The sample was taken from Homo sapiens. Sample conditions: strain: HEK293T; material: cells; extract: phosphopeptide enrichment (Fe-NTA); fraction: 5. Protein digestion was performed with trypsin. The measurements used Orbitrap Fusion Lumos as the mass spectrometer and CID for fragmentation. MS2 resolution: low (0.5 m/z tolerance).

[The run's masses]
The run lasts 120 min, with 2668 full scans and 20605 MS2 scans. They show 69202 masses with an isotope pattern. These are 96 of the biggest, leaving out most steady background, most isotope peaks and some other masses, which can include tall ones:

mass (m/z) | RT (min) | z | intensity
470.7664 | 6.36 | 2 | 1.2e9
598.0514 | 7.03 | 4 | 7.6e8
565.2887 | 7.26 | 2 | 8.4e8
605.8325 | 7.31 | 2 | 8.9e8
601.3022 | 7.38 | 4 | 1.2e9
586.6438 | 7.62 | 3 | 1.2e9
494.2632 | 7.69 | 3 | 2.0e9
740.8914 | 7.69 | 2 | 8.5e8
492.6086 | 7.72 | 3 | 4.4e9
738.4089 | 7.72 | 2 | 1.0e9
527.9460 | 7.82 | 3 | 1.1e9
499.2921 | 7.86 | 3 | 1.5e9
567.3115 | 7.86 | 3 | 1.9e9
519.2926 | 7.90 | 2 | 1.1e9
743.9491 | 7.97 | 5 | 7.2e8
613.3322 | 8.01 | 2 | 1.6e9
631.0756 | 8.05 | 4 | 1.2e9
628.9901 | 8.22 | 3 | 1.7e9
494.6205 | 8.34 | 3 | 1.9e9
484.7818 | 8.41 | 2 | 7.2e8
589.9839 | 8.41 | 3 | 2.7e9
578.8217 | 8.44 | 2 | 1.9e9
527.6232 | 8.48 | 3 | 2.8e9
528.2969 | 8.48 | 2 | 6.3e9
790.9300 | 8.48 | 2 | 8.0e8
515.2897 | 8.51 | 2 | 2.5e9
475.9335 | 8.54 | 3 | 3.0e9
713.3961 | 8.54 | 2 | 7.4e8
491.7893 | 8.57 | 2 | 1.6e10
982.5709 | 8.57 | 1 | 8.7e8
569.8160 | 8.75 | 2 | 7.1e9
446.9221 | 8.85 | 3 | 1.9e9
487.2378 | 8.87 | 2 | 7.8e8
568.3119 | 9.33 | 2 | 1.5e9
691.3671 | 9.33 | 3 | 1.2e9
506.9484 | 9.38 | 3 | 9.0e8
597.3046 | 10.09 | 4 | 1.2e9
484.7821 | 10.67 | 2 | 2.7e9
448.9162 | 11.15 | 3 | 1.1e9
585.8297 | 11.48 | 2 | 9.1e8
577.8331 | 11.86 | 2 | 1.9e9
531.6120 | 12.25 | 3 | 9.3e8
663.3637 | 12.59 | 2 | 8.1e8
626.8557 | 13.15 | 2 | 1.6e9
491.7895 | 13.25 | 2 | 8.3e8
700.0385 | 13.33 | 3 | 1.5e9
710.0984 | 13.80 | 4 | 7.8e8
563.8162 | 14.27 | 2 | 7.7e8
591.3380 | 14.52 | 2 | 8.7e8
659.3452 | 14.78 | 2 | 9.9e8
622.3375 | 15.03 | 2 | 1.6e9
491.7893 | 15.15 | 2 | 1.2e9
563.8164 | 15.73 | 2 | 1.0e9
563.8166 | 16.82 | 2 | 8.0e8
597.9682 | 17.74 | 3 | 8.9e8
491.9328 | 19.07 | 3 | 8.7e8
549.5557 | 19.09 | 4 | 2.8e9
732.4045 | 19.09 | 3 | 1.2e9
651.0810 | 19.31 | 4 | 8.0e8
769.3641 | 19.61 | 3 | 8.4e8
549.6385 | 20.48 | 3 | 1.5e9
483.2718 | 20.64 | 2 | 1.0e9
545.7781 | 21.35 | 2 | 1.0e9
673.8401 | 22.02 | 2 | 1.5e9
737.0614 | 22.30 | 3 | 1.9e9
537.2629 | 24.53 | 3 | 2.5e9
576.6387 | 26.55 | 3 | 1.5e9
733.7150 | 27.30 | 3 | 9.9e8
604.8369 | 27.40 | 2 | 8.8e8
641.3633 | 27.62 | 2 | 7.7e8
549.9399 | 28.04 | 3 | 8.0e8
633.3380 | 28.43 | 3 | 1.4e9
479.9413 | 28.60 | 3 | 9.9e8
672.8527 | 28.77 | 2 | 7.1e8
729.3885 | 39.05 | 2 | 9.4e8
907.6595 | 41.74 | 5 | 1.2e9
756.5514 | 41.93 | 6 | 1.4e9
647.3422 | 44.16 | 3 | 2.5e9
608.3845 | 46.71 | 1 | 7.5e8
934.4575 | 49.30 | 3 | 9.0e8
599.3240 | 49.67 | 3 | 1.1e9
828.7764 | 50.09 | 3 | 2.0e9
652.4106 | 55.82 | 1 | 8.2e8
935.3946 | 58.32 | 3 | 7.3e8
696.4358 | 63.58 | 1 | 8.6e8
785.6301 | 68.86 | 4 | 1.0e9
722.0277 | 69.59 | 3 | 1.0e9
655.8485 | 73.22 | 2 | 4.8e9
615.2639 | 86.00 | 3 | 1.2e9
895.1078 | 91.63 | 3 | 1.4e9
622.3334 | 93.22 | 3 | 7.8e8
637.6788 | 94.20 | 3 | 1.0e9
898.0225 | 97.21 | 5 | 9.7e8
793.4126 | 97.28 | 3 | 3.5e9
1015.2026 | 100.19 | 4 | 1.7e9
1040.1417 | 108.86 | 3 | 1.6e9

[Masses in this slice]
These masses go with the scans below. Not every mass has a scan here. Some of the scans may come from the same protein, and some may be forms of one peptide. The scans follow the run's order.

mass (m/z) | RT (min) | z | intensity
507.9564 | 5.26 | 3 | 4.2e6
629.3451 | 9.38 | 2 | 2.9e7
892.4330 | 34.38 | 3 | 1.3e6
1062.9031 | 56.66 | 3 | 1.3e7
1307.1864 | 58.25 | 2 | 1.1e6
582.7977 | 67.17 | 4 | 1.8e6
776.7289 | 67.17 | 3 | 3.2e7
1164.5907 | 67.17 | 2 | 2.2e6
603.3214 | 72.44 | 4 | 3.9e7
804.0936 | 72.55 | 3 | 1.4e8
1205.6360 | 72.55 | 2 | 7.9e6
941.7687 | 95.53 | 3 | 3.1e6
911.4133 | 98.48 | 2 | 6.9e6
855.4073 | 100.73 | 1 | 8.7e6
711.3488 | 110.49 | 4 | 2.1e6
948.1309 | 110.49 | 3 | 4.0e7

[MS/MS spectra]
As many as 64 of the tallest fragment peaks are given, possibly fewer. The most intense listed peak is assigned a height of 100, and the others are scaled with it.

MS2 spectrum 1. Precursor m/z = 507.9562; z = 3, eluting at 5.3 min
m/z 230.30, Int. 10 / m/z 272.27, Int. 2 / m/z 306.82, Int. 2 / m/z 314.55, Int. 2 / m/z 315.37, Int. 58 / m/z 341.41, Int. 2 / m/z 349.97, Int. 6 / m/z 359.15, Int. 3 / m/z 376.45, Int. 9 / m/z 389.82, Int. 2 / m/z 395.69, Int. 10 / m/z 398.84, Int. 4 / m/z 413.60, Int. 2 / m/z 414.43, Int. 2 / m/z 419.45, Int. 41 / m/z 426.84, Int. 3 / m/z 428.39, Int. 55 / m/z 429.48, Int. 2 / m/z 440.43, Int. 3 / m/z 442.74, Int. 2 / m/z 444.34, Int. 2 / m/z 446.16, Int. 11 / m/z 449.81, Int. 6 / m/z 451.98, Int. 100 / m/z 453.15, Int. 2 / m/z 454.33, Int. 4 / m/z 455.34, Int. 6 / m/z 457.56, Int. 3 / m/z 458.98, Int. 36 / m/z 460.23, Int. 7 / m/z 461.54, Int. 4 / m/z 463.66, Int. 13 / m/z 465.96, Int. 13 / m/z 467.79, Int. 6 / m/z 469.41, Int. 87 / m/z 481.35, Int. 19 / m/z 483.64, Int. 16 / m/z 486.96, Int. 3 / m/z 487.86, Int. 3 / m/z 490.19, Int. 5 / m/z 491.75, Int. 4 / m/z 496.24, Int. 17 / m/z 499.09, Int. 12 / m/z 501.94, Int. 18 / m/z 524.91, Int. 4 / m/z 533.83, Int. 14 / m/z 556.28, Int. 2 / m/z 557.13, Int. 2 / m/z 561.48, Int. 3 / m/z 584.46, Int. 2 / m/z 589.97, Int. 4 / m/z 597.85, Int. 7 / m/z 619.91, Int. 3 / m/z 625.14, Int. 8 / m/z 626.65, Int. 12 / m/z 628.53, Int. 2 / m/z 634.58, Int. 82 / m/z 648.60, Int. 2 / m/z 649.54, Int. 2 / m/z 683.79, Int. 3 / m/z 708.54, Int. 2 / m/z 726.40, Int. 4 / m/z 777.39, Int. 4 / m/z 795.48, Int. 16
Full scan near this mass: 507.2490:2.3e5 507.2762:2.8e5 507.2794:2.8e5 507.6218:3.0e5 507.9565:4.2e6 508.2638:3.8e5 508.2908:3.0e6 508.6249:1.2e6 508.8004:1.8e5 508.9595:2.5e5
Assigned peaks:
  315.37 y5++
  483.64 y8++ +AVS(ph)
  726.40 b5
  625.14 b9++
  795.48 b6-H3PO4
  501.94 parent-H2O+++
Candidate sequences:
- (tmt)-RGLAVS(ph)RQAVR, 35%
- something else, 65%

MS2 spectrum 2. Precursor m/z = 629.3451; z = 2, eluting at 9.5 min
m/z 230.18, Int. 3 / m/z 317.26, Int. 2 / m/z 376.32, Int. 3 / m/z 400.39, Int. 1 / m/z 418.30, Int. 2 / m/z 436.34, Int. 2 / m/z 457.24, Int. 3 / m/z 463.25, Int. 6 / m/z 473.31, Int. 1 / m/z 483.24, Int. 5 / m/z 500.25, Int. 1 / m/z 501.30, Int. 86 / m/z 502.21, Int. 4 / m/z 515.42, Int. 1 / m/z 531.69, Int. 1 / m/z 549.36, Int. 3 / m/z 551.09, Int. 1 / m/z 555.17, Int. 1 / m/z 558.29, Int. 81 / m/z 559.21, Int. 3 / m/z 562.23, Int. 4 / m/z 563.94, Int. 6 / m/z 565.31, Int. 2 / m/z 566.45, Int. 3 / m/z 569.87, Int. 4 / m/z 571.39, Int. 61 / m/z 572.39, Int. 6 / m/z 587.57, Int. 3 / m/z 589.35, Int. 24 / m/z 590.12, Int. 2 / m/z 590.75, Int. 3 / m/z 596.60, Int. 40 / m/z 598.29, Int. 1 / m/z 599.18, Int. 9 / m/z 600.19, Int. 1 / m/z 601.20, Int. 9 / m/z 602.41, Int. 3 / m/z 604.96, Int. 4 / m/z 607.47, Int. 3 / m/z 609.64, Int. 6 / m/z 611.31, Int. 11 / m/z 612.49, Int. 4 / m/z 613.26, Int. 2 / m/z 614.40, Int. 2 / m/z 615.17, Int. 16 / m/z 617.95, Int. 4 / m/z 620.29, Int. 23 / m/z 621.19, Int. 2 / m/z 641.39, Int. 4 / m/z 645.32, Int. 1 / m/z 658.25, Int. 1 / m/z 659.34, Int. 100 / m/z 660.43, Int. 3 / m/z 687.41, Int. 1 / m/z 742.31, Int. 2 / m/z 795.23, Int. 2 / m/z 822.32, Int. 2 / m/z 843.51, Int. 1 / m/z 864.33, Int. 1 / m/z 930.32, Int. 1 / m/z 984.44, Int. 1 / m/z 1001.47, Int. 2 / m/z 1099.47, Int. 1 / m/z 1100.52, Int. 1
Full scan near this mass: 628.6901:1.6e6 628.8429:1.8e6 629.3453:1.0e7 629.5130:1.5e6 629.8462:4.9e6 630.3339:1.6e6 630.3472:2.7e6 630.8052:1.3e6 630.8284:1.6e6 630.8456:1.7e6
Assigned peaks:
  376.32 y1 +K(tmt)
  463.25 y2 +S
  562.23 y3 +V
  659.34 y4 +P
  599.18 b3 +(tmt)-STT(ph)
  795.23 b5 +PV
  641.39 y4-H2O
  742.31 y5-H3PO4
  822.32 y5-H2O
  843.51 y6-H3PO4
  501.30 b3-H3PO4
  598.29 b4-H3PO4
  571.39 a3
  620.29 parent-H2O++
  502.21 b3-H3PO4 isotope
  600.19 b3 isotope
  660.43 y4 isotope
Candidate sequences:
- (tmt)-STT(ph)PVSK(tmt), 98%

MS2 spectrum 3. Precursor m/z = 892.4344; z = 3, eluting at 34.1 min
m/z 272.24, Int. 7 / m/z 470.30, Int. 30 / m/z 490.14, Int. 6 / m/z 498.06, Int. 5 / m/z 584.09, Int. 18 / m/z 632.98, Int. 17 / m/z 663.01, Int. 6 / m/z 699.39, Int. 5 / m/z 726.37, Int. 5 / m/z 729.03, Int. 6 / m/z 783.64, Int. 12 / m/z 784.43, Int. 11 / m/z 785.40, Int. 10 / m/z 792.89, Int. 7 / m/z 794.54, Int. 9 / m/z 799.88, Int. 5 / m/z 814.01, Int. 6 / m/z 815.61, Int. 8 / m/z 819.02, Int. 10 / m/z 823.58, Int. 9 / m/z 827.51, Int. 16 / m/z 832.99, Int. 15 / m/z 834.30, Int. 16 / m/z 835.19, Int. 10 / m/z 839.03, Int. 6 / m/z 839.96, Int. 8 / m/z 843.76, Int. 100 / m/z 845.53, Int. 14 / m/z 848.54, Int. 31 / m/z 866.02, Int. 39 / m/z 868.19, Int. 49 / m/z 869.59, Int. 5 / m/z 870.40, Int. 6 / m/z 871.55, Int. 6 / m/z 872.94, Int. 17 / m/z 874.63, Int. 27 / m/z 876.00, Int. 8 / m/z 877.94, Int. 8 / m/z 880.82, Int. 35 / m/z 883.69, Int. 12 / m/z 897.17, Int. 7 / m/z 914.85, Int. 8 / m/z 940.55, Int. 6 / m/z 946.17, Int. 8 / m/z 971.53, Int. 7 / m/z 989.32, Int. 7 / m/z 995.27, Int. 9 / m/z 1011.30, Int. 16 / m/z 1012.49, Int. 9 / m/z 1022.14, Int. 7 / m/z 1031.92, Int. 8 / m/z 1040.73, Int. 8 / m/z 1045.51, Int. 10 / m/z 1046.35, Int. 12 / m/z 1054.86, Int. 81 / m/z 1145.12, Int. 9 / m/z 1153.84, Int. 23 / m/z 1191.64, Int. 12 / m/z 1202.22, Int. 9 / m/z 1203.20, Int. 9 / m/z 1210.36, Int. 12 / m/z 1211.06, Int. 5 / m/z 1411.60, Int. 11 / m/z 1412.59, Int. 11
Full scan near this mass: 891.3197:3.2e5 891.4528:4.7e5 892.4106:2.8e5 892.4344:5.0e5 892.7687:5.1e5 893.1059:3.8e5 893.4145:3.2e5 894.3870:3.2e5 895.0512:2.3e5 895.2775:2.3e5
Assigned peaks:
  272.24 y2 +PR
  1011.30 y8
  1411.60 y12
  1054.86 y16++
  946.17 b13++
  1045.51 y16-H2O++
  470.30 b3-H3PO4
  584.09 b7-H3PO4++
  897.17 b13-H3PO4++
  1040.73 b15-H3PO4++
  1153.84 b17-H3PO4++
  1202.22 b18-H3PO4++
  1012.49 y8 isotope
  1412.59 y12 isotope
Candidate sequences:
- (tmt)-NGS(ph)PNK(tmt)QPSSEPEWTPEPR, 90%

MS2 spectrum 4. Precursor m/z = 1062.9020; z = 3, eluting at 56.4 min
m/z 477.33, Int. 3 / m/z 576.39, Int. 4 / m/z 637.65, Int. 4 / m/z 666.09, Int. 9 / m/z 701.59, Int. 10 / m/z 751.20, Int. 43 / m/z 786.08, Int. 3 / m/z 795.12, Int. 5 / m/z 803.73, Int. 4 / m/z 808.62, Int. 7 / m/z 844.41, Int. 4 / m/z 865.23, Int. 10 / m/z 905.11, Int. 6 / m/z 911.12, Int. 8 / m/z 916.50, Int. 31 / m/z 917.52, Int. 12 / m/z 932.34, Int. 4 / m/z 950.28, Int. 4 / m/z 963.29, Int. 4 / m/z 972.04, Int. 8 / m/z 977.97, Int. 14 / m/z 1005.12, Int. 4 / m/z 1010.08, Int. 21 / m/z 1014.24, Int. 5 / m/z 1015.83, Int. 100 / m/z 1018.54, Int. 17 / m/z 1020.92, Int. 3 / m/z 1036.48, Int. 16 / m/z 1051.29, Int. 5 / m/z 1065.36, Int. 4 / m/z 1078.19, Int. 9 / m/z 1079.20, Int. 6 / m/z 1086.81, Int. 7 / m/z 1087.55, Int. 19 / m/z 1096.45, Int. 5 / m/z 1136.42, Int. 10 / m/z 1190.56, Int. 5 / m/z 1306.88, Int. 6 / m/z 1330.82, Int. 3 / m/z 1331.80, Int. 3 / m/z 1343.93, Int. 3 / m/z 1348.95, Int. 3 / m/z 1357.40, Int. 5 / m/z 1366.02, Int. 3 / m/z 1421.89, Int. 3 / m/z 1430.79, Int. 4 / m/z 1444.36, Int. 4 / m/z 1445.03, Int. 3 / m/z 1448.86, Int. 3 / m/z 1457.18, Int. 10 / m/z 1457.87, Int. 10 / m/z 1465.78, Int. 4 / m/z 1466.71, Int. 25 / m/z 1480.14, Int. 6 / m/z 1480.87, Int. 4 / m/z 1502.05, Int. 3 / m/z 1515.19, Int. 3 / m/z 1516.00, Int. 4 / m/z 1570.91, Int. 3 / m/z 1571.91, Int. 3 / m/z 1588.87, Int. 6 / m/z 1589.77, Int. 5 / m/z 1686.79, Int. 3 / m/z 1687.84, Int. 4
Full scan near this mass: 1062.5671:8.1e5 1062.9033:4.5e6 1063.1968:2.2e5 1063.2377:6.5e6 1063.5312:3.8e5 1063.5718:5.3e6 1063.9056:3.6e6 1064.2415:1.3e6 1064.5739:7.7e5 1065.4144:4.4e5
Assigned peaks:
  477.33 y2 +TK(tmt)
  576.39 y3 +V
  916.50 y6 +PNE
  1330.82 y8 +GK(tmt)
  666.09 y8++
  701.59 y9++ +A
  751.20 y10++ +V
  808.62 y11++ +D
  865.23 y12++ +I
  1190.56 b6
  1686.79 b10
  1136.42 b14++
  950.28 y14-H3PO4++
  1366.02 y19-H3PO4++
  1588.87 b10-H3PO4
  795.12 b10-H3PO4++
  1687.84 b11-H3PO4
  1087.55 b14-H3PO4++
  1306.88 b18-H3PO4++
  1357.40 b19-H3PO4++
  917.52 y6 isotope
  1331.80 y8 isotope
  1589.77 b10-H3PO4 isotope
Candidate sequences:
- (tmt)-ESK(tmt)EEETS(ph)IDVAGK(tmt)PNEVTK(tmt), 65%
- (tmt)-ESK(tmt)EEET(ph)SIDVAGK(tmt)PNEVTK(tmt), 30%

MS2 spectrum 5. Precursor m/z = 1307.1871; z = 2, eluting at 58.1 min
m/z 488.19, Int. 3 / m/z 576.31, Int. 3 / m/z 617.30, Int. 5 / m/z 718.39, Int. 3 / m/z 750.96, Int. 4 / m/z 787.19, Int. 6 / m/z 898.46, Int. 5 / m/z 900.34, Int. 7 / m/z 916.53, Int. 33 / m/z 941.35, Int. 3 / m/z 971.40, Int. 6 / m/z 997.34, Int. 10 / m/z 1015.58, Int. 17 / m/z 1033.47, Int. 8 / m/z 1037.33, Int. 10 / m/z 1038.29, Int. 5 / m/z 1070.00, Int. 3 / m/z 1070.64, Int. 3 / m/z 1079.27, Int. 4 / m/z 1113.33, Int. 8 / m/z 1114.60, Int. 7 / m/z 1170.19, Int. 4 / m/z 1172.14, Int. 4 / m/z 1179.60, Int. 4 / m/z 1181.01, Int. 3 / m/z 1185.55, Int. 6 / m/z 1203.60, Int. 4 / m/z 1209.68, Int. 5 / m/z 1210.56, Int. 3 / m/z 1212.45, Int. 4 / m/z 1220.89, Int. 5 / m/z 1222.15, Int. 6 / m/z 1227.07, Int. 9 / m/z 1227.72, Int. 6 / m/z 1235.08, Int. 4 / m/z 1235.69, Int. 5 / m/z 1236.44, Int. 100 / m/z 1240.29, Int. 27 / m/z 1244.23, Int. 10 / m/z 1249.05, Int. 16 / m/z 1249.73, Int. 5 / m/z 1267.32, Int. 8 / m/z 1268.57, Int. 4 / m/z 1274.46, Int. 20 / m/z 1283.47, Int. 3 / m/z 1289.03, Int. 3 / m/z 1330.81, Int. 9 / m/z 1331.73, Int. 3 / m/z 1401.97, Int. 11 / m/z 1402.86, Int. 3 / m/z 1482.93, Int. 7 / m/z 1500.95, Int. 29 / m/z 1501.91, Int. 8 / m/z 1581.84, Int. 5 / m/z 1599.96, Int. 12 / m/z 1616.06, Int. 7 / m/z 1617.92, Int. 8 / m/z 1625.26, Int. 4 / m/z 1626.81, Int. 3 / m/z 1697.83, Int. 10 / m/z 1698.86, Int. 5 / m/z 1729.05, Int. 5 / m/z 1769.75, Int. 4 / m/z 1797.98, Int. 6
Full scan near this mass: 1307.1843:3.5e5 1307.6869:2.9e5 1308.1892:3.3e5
Assigned peaks:
  576.31 y3 +VTK(tmt)
  916.53 y6 +PNE
  1330.81 y8 +GK(tmt)
  1401.97 y9 +A
  1500.95 y10 +V
  750.96 y10++
  1616.06 y11 +D
  1729.05 y12 +I
  488.19 b2 +(tmt)-EE
  617.30 b3 +E
  718.39 b4 +T
  1113.33 b7 +S(ph)ID
  1212.45 b8 +V
  1283.47 b9 +A
  1697.83 b11 +GK(tmt)
  1482.93 y10-H2O
  1797.98 y13-H3PO4
  1079.27 y16-H3PO4++
  900.34 b6-H3PO4
  1015.58 b7-H3PO4
  1114.60 b8-H3PO4
  1185.55 b9-H3PO4
  1599.96 b11-H3PO4
  1070.64 b16-H3PO4++
  1331.73 y8 isotope
  1402.86 y9 isotope
  1501.91 y10 isotope
  1698.86 b11 isotope
Candidate sequences:
- (tmt)-EEETS(ph)IDVAGK(tmt)PNEVTK(tmt), 95%

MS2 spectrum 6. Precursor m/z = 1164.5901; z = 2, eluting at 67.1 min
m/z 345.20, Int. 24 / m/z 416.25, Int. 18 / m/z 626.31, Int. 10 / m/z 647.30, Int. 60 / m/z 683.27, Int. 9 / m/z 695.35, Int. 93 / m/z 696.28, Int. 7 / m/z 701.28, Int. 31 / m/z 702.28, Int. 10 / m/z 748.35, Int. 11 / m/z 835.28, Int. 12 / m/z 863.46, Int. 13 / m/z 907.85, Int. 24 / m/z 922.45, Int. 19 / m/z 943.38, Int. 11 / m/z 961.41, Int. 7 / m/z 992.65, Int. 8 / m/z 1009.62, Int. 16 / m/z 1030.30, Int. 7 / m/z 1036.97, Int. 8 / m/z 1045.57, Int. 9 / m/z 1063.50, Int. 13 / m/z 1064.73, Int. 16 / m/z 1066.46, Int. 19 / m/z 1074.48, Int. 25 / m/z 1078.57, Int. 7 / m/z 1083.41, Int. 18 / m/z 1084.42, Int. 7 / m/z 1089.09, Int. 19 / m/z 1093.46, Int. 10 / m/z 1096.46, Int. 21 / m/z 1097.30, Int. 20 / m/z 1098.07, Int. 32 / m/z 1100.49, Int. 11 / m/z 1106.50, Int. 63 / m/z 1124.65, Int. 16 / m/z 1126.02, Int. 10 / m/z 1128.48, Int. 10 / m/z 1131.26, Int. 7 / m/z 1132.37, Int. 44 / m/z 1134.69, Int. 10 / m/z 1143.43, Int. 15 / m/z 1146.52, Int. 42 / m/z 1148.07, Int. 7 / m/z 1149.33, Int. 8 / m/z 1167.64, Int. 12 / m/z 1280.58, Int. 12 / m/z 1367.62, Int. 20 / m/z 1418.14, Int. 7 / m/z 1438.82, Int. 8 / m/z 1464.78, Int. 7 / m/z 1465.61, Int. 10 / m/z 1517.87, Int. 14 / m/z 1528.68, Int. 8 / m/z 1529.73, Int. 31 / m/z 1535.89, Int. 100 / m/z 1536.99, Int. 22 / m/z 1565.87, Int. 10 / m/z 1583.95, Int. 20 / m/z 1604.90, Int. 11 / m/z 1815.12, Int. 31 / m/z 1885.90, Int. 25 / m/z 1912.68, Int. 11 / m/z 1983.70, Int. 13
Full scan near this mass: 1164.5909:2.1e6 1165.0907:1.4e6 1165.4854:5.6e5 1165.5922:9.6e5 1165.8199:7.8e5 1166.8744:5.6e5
Assigned peaks:
  647.30 y4
  748.35 y5 +T
  835.28 y6 +S
  922.45 y7 +S
  1009.62 y8 +S
  1096.46 y9 +S
  1167.64 y10 +A
  1280.58 y11 +I
  1367.62 y12 +S
  1438.82 y13 +A
  1535.89 y14 +P
  1912.68 y17 +PIS(ph)
  992.65 y18++ +A
  345.20 b1 +(tmt)-D
  416.25 b2 +A
  626.31 b4 +PI
  961.41 b7 +S(ph)PA
  1078.57 y9-H2O
  1149.33 y10-H2O
  1517.87 y14-H2O
  1604.90 y15-H3PO4
  1815.12 y17-H3PO4
  1885.90 y18-H3PO4
  695.35 b5-H3PO4
  863.46 b7-H3PO4
  943.38 b7-H2O
  1030.30 b8-H2O
  1063.50 b9-H3PO4
  1143.43 b9-H2O
  1134.69 b10-H3PO4
  1583.95 b15-H3PO4
  1465.61 a13
  696.28 b5-H3PO4 isotope
  1536.99 y14 isotope
Candidate sequences:
- (tmt)-DAPIS(ph)PASIASSSSTPSSK(tmt), 99%

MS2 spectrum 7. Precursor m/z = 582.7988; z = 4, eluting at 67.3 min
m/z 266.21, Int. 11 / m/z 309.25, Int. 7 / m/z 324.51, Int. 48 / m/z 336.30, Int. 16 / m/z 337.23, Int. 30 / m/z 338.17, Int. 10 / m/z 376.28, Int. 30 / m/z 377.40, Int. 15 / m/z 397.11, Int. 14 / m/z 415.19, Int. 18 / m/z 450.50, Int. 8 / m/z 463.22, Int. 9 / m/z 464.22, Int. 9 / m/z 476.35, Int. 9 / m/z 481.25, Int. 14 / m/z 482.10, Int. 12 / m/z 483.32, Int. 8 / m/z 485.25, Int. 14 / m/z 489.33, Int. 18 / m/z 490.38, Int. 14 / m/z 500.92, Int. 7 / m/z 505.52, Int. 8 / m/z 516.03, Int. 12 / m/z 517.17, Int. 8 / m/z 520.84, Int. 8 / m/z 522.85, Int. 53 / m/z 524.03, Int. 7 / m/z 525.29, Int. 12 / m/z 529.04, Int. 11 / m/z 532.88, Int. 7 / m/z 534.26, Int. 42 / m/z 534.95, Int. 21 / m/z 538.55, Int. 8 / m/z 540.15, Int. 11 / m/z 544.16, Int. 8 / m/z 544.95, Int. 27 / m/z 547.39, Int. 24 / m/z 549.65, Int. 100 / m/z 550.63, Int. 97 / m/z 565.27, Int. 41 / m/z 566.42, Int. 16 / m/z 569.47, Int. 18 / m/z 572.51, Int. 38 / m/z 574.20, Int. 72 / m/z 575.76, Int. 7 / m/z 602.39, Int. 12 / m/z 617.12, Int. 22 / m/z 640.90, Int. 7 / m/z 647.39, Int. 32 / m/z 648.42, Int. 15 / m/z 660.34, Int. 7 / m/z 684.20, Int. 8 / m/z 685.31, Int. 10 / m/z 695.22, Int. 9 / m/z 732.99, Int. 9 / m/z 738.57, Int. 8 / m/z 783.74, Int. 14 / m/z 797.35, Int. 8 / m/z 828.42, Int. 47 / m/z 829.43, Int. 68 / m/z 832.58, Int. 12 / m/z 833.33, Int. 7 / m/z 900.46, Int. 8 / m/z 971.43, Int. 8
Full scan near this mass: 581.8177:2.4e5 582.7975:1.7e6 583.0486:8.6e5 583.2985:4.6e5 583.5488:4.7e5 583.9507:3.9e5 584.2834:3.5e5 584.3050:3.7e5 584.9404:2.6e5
Assigned peaks:
  376.28 y1 +K(tmt)
  463.22 y2 +S
  647.39 y4 +PS
  324.51 y4++
  505.52 y8++
  640.90 y11++ +IAS
  617.12 b10++
  660.34 b11++ +S
  572.51 b9-H2O++
  738.57 b13-H2O++
  832.58 b15-H2O++
  485.25 a3
  648.42 y4 isotope
Candidate sequences:
- (tmt)-DAPIS(ph)PASIASSSSTPSSK(tmt), 85%
- something else, 15%

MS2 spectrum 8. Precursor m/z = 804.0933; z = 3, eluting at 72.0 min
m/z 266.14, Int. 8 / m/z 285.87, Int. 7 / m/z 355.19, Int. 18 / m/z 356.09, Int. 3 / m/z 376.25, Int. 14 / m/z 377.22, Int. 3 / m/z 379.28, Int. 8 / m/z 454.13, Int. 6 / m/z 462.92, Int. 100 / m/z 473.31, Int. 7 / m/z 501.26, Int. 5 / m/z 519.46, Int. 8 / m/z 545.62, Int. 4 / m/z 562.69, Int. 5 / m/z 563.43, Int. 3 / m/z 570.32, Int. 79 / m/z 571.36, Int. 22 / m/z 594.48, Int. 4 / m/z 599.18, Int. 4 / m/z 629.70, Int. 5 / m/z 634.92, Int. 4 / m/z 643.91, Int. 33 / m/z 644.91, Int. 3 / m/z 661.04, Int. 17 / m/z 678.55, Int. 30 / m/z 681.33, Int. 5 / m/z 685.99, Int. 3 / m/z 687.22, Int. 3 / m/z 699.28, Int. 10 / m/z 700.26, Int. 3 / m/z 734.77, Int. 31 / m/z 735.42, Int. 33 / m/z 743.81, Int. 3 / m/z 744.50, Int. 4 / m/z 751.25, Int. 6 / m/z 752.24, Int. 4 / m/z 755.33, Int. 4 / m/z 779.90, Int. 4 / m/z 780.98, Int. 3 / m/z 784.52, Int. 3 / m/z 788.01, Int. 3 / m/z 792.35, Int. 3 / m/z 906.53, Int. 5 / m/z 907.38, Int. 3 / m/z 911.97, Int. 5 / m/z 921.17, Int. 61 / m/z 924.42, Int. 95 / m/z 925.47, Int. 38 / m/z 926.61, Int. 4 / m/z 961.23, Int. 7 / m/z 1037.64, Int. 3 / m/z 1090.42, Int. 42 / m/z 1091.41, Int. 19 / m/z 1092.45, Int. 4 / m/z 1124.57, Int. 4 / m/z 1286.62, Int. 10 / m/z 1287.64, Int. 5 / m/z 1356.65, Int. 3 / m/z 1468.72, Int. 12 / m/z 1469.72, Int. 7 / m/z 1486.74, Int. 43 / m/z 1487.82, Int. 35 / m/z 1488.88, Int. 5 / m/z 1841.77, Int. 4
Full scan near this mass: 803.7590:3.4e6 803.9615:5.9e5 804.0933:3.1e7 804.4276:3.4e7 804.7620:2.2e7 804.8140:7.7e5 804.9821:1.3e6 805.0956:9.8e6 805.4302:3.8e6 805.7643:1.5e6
Assigned peaks:
  376.25 y1 +K(tmt)
  473.31 y2 +P
  570.32 y3 +P
  285.87 y3++
  699.28 y4 +E
  924.42 y6 +PQ
  462.92 y6++
  1037.64 y7 +L
  519.46 y7++
  1124.57 y8 +S
  562.69 y8++
  661.04 y10++ +PV
  599.18 b3 +(tmt)-STT(ph)
  1090.42 b8
  1286.62 b10 +PV
  643.91 b10++
  687.22 b11++ +S
  1486.74 b12 +L
  921.17 b15++ +PQE
  681.33 y4-H2O
  501.26 b3-H3PO4
  634.92 b10-H2O++
  678.55 b11-H2O++
  1468.72 b12-H2O
  734.77 b12-H2O++
  911.97 b15-H2O++
  377.22 y1 isotope
  571.36 y3 isotope
  700.26 y4 isotope
  925.47 y6 isotope
  1091.41 b8 isotope
  1287.64 b10 isotope
  1469.72 b12-H2O isotope
  1487.82 b12 isotope
Candidate sequences:
- (tmt)-STT(ph)PPPAEPVSLPQEPPK(tmt), 50%
- (tmt)-ST(ph)TPPPAEPVSLPQEPPK(tmt), 25%
- (tmt)-S(ph)TTPPPAEPVSLPQEPPK(tmt), 20%

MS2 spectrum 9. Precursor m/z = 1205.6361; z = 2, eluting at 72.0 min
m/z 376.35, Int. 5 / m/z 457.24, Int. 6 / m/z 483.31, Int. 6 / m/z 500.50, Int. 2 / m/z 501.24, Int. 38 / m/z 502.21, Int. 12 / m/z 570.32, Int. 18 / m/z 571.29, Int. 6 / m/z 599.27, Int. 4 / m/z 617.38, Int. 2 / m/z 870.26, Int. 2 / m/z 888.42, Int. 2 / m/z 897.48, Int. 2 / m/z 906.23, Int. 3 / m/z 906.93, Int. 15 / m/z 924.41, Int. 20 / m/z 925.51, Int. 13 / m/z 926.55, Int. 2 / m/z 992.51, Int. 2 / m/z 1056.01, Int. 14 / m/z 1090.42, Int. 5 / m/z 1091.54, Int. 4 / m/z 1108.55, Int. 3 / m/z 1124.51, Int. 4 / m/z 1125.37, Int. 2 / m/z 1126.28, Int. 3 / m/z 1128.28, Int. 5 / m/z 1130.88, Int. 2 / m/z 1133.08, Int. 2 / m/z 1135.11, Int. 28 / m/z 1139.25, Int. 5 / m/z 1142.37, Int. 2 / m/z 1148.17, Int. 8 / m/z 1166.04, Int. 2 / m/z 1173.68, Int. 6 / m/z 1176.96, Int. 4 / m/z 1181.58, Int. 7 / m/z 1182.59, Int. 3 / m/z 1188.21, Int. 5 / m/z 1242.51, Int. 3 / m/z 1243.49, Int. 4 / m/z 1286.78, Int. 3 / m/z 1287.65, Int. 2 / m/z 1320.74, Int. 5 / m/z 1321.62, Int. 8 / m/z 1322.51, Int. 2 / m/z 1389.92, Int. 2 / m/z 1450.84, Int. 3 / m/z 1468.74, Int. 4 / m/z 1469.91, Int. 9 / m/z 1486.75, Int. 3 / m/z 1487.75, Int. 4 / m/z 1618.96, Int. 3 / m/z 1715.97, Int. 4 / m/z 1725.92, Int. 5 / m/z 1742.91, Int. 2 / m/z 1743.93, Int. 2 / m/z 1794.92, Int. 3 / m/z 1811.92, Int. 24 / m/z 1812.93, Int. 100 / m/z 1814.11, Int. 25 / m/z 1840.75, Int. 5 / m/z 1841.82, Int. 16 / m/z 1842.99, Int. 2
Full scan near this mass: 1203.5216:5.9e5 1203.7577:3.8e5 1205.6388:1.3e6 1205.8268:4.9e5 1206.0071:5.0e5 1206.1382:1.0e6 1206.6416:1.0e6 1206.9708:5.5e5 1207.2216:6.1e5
Assigned peaks:
  376.35 y1 +K(tmt)
  570.32 y3 +PP
  924.41 y6 +PQE
  1124.51 y8 +SL
  1320.74 y10 +PV
  1811.92 y15
  906.93 y15++
  599.27 b3 +(tmt)-STT(ph)
  1090.42 b8
  1486.75 b12
  1840.75 b15 +PQE
  1794.92 y15-NH3
  501.24 b3-H3PO4
  992.51 b8-H3PO4
  1468.74 b12-H2O
  1742.91 b15-H3PO4
  502.21 b3-H3PO4 isotope
  925.51 y6 isotope
  1091.54 b8 isotope
  1125.37 y8 isotope
  1743.93 b15-H3PO4 isotope
Candidate sequences:
- (tmt)-STT(ph)PPPAEPVSLPQEPPK(tmt), 45%
- (tmt)-S(ph)TTPPPAEPVSLPQEPPK(tmt), 30%
- (tmt)-ST(ph)TPPPAEPVSLPQEPPK(tmt), 10%

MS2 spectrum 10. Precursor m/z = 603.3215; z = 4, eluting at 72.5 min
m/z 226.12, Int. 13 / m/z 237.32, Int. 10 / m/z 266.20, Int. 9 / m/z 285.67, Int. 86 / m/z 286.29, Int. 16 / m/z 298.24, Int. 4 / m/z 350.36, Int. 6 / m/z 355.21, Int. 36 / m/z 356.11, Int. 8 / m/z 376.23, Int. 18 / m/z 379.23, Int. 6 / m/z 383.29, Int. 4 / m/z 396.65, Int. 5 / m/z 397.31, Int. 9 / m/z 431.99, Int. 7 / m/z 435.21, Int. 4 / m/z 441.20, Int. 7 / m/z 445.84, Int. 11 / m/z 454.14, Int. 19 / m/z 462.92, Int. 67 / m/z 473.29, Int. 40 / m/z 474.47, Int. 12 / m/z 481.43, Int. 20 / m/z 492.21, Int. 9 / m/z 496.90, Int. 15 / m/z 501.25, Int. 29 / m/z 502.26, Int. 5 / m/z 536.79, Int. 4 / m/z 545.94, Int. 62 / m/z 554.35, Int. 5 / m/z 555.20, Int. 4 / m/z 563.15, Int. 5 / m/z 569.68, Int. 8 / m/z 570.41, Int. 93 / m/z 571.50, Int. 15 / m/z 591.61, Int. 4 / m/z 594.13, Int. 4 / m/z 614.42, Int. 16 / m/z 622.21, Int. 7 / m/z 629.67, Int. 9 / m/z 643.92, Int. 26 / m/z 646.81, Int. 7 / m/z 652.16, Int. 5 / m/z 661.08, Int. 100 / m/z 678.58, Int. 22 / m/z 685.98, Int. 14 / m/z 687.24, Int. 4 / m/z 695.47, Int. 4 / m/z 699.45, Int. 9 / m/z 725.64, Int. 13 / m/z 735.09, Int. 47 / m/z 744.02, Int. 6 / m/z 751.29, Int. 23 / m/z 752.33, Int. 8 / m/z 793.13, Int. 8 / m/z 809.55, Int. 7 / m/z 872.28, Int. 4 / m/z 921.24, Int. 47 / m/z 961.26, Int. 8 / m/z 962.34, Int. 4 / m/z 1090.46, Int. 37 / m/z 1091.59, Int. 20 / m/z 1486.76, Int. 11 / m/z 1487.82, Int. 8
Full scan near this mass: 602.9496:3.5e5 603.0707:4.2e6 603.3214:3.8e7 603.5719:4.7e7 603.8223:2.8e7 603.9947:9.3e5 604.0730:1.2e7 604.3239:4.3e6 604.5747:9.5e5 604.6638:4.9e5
Assigned peaks:
  376.23 y1 +K(tmt)
  473.29 y2 +P
  237.32 y2++
  570.41 y3 +P
  285.67 y3++
  699.45 y4 +E
  350.36 y4++
  462.92 y6++ +PQ
  661.08 y10++
  725.64 y11++ +E
  445.84 b6++
  481.43 b7++ +A
  1090.46 b8 +E
  643.92 b10++ +PV
  687.24 b11++ +S
  1486.76 b12 +L
  921.24 b15++ +PQE
  501.25 b3-H3PO4
  496.90 b8-H3PO4++
  678.58 b11-H2O++
  735.09 b12-H2O++
  474.47 y2 isotope
  502.26 b3-H3PO4 isotope
  571.50 y3 isotope
  1091.59 b8 isotope
  1487.82 b12 isotope
Candidate sequences:
- (tmt)-STT(ph)PPPAEPVSLPQEPPK(tmt), 65%
- (tmt)-ST(ph)TPPPAEPVSLPQEPPK(tmt), 25%
- (tmt)-S(ph)TTPPPAEPVSLPQEPPK(tmt), 10%

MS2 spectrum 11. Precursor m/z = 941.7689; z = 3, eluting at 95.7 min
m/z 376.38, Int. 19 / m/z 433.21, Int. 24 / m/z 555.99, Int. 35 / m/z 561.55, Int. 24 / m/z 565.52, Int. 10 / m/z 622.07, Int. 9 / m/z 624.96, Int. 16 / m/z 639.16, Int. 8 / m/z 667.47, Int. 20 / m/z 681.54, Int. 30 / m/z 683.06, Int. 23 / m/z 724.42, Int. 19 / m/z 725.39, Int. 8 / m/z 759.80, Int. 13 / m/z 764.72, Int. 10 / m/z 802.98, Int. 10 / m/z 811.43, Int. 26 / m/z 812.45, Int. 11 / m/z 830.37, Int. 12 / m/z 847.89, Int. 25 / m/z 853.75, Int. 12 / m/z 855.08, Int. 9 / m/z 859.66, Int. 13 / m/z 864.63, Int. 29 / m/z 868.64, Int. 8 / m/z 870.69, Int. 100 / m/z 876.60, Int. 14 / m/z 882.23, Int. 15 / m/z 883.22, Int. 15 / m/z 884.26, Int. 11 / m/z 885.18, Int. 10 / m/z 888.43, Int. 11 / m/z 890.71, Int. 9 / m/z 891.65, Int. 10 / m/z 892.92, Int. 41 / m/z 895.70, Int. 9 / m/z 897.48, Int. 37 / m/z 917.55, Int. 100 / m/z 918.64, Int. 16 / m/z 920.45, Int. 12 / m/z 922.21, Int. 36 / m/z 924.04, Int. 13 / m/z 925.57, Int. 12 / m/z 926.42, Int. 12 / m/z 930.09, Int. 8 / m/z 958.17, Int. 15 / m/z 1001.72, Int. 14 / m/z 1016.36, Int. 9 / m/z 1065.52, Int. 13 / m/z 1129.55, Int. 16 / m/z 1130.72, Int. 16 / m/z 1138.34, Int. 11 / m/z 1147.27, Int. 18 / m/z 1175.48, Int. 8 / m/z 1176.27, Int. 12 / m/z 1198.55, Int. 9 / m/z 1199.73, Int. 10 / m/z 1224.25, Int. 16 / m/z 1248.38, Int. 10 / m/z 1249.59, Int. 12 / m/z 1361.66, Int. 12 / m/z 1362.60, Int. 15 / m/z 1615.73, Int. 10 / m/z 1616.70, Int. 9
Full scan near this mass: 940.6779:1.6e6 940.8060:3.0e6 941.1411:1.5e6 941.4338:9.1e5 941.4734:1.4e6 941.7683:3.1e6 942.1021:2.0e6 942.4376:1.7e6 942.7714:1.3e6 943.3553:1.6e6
Assigned peaks:
  376.38 y1 +K(tmt)
  433.21 y2 +G
  561.55 y3 +Q
  724.42 y4 +Y
  811.43 y5 +S
  555.99 y8++ +PSD
  683.06 y10++ +SS(ph)
  847.89 y12++ +S(ph)Y
  667.47 b4
  830.37 b5 +Y
  1016.36 b7 +DA
  1129.55 b8 +L
  1198.55 b9-H3PO4
  1361.66 b10-H3PO4
  681.54 b10-H3PO4++
  1615.73 b12-H3PO4
  958.17 b15-H3PO4++
  1001.72 b16-H3PO4++
  1147.27 b18-H3PO4++
  917.55 a6
  764.72 y11++ or b11-H2O++
  725.39 y4 isotope
  1616.70 b12-H3PO4 isotope
Candidate sequences:
- (tmt)-INPIYDALS(ph)YSS(ph)PSDSYQGK(tmt), 40%
- (tmt)-INPIYDALSYS(ph)S(ph)PSDSYQGK(tmt), 35%
- something else, 25%

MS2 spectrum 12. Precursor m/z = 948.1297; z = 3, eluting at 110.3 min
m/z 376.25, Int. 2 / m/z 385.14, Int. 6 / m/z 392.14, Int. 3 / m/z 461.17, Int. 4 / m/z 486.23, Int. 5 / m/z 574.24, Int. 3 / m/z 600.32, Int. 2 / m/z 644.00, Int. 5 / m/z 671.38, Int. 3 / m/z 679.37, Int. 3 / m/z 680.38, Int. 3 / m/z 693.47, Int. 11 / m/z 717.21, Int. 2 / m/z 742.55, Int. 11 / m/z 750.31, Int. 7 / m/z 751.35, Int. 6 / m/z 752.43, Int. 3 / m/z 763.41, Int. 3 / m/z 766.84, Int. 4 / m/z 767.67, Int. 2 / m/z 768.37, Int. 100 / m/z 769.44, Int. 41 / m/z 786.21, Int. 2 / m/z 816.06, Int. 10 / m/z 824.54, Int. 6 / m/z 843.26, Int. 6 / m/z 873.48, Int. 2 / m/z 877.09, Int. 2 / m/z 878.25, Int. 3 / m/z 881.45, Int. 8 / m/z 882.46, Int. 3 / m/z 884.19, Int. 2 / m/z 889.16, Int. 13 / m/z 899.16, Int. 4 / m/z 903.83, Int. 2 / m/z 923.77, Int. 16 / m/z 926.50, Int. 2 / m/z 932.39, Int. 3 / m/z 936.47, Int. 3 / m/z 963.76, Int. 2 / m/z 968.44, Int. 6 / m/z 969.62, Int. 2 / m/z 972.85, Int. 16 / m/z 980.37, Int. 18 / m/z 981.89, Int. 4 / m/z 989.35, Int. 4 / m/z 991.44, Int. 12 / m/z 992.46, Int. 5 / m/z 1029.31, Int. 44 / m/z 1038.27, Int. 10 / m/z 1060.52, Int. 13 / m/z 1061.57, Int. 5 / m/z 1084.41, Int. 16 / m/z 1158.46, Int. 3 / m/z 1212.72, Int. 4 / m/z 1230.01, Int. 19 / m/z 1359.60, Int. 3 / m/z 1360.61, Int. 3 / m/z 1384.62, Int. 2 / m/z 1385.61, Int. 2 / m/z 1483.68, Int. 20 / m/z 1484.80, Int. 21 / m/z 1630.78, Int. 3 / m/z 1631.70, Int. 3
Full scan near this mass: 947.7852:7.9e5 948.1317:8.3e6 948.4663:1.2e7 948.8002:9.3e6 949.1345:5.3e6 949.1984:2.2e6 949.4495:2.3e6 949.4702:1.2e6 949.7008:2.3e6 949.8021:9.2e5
Assigned peaks:
  385.14 y3 +PLR
  486.23 y4 +T
  600.32 y5 +N
  768.37 y7 +PA
  881.45 y8 +L
  968.44 y9 +S
  1359.60 y12 +FDE
  763.41 b5
  878.25 b6 +D
  991.44 b7 +L
  1158.46 b8 +S(ph)
  1384.62 b10 +PE
  1483.68 b11 +V
  742.55 b11++
  1630.78 b12 +F
  816.06 b12++
  1038.27 b16++
  1230.01 b20++
  750.31 y7-H2O
  1084.41 y20-H3PO4++
  1060.52 b8-H3PO4
  693.47 b11-H3PO4++
  766.84 b12-H3PO4++
  824.54 b13-H3PO4++
  889.16 b14-H3PO4++
  932.39 b15-H3PO4++
  1029.31 b16-H2O++
  972.85 b15-H2O++ or b15-NH3++
  769.44 y7 isotope
  882.46 y8 isotope
  969.62 y9 isotope
  992.46 b7 isotope
  1061.57 b8-H3PO4 isotope
  1360.61 y12 isotope
  1484.80 b11 isotope
  1631.70 b12 isotope
Candidate sequences:
- (tmt)-VTFGEDLS(ph)PEVFDESLPANTPLR, 99%

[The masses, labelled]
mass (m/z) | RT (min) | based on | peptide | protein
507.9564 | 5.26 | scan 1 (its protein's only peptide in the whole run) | (tmt)-RGLAVS(ph)RQAVR (only a guess) | MICU2, if the peptide is right (rests on one peptide)
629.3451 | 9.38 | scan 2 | (tmt)-STT(ph)PVSK(tmt) | TLE4 (or a close relative)
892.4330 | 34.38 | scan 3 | (tmt)-NGS(ph)PNK(tmt)QPSSEPEWTPEPR | PRRC2B
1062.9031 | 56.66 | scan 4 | (tmt)-ESK(tmt)EEETS(ph)IDVAGK(tmt)PNEVTK(tmt) (site uncertain) | SLC16A1
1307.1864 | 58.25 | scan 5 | (tmt)-EEETS(ph)IDVAGK(tmt)PNEVTK(tmt) | SLC16A1
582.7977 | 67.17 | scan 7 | (tmt)-DAPIS(ph)PASIASSSSTPSSK(tmt) | TLE4
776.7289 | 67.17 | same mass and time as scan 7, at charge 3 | (tmt)-DAPIS(ph)PASIASSSSTPSSK(tmt) | TLE4
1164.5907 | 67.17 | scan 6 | (tmt)-DAPIS(ph)PASIASSSSTPSSK(tmt) | TLE4
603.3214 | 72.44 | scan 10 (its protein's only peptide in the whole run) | (tmt)-STT(ph)PPPAEPVSLPQEPPK(tmt) (site uncertain) | G3BP2 (rests on one peptide)
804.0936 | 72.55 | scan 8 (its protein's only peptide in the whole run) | (tmt)-STT(ph)PPPAEPVSLPQEPPK(tmt) (site uncertain) | G3BP2 (rests on one peptide)
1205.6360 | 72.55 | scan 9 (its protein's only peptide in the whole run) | (tmt)-STT(ph)PPPAEPVSLPQEPPK(tmt) (site uncertain) | G3BP2 (rests on one peptide)
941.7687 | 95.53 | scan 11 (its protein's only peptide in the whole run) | (tmt)-INPIYDALS(ph)YSS(ph)PSDSYQGK(tmt) (only a guess) | NECTIN2, if the peptide is right (rests on one peptide)
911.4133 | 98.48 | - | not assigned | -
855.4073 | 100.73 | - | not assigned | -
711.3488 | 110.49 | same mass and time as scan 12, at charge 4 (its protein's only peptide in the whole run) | (tmt)-VTFGEDLS(ph)PEVFDESLPANTPLR | CDCA2 (rests on one peptide)
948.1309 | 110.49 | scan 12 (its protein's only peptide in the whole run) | (tmt)-VTFGEDLS(ph)PEVFDESLPANTPLR | CDCA2 (rests on one peptide)

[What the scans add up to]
- Scans 2, 6 and 7: 2 peptides of Transducin-like enhancer protein 4 (TLE4, Q04727). These scans cover residues 288-306 and 316-322 of its 773 residues. 1 of the peptides could also come from a close relative.
- Scans 4 and 5: 2 peptides of Monocarboxylate transporter 1 (SLC16A1, P53985). These scans cover residues 460-479 of its 500 residues.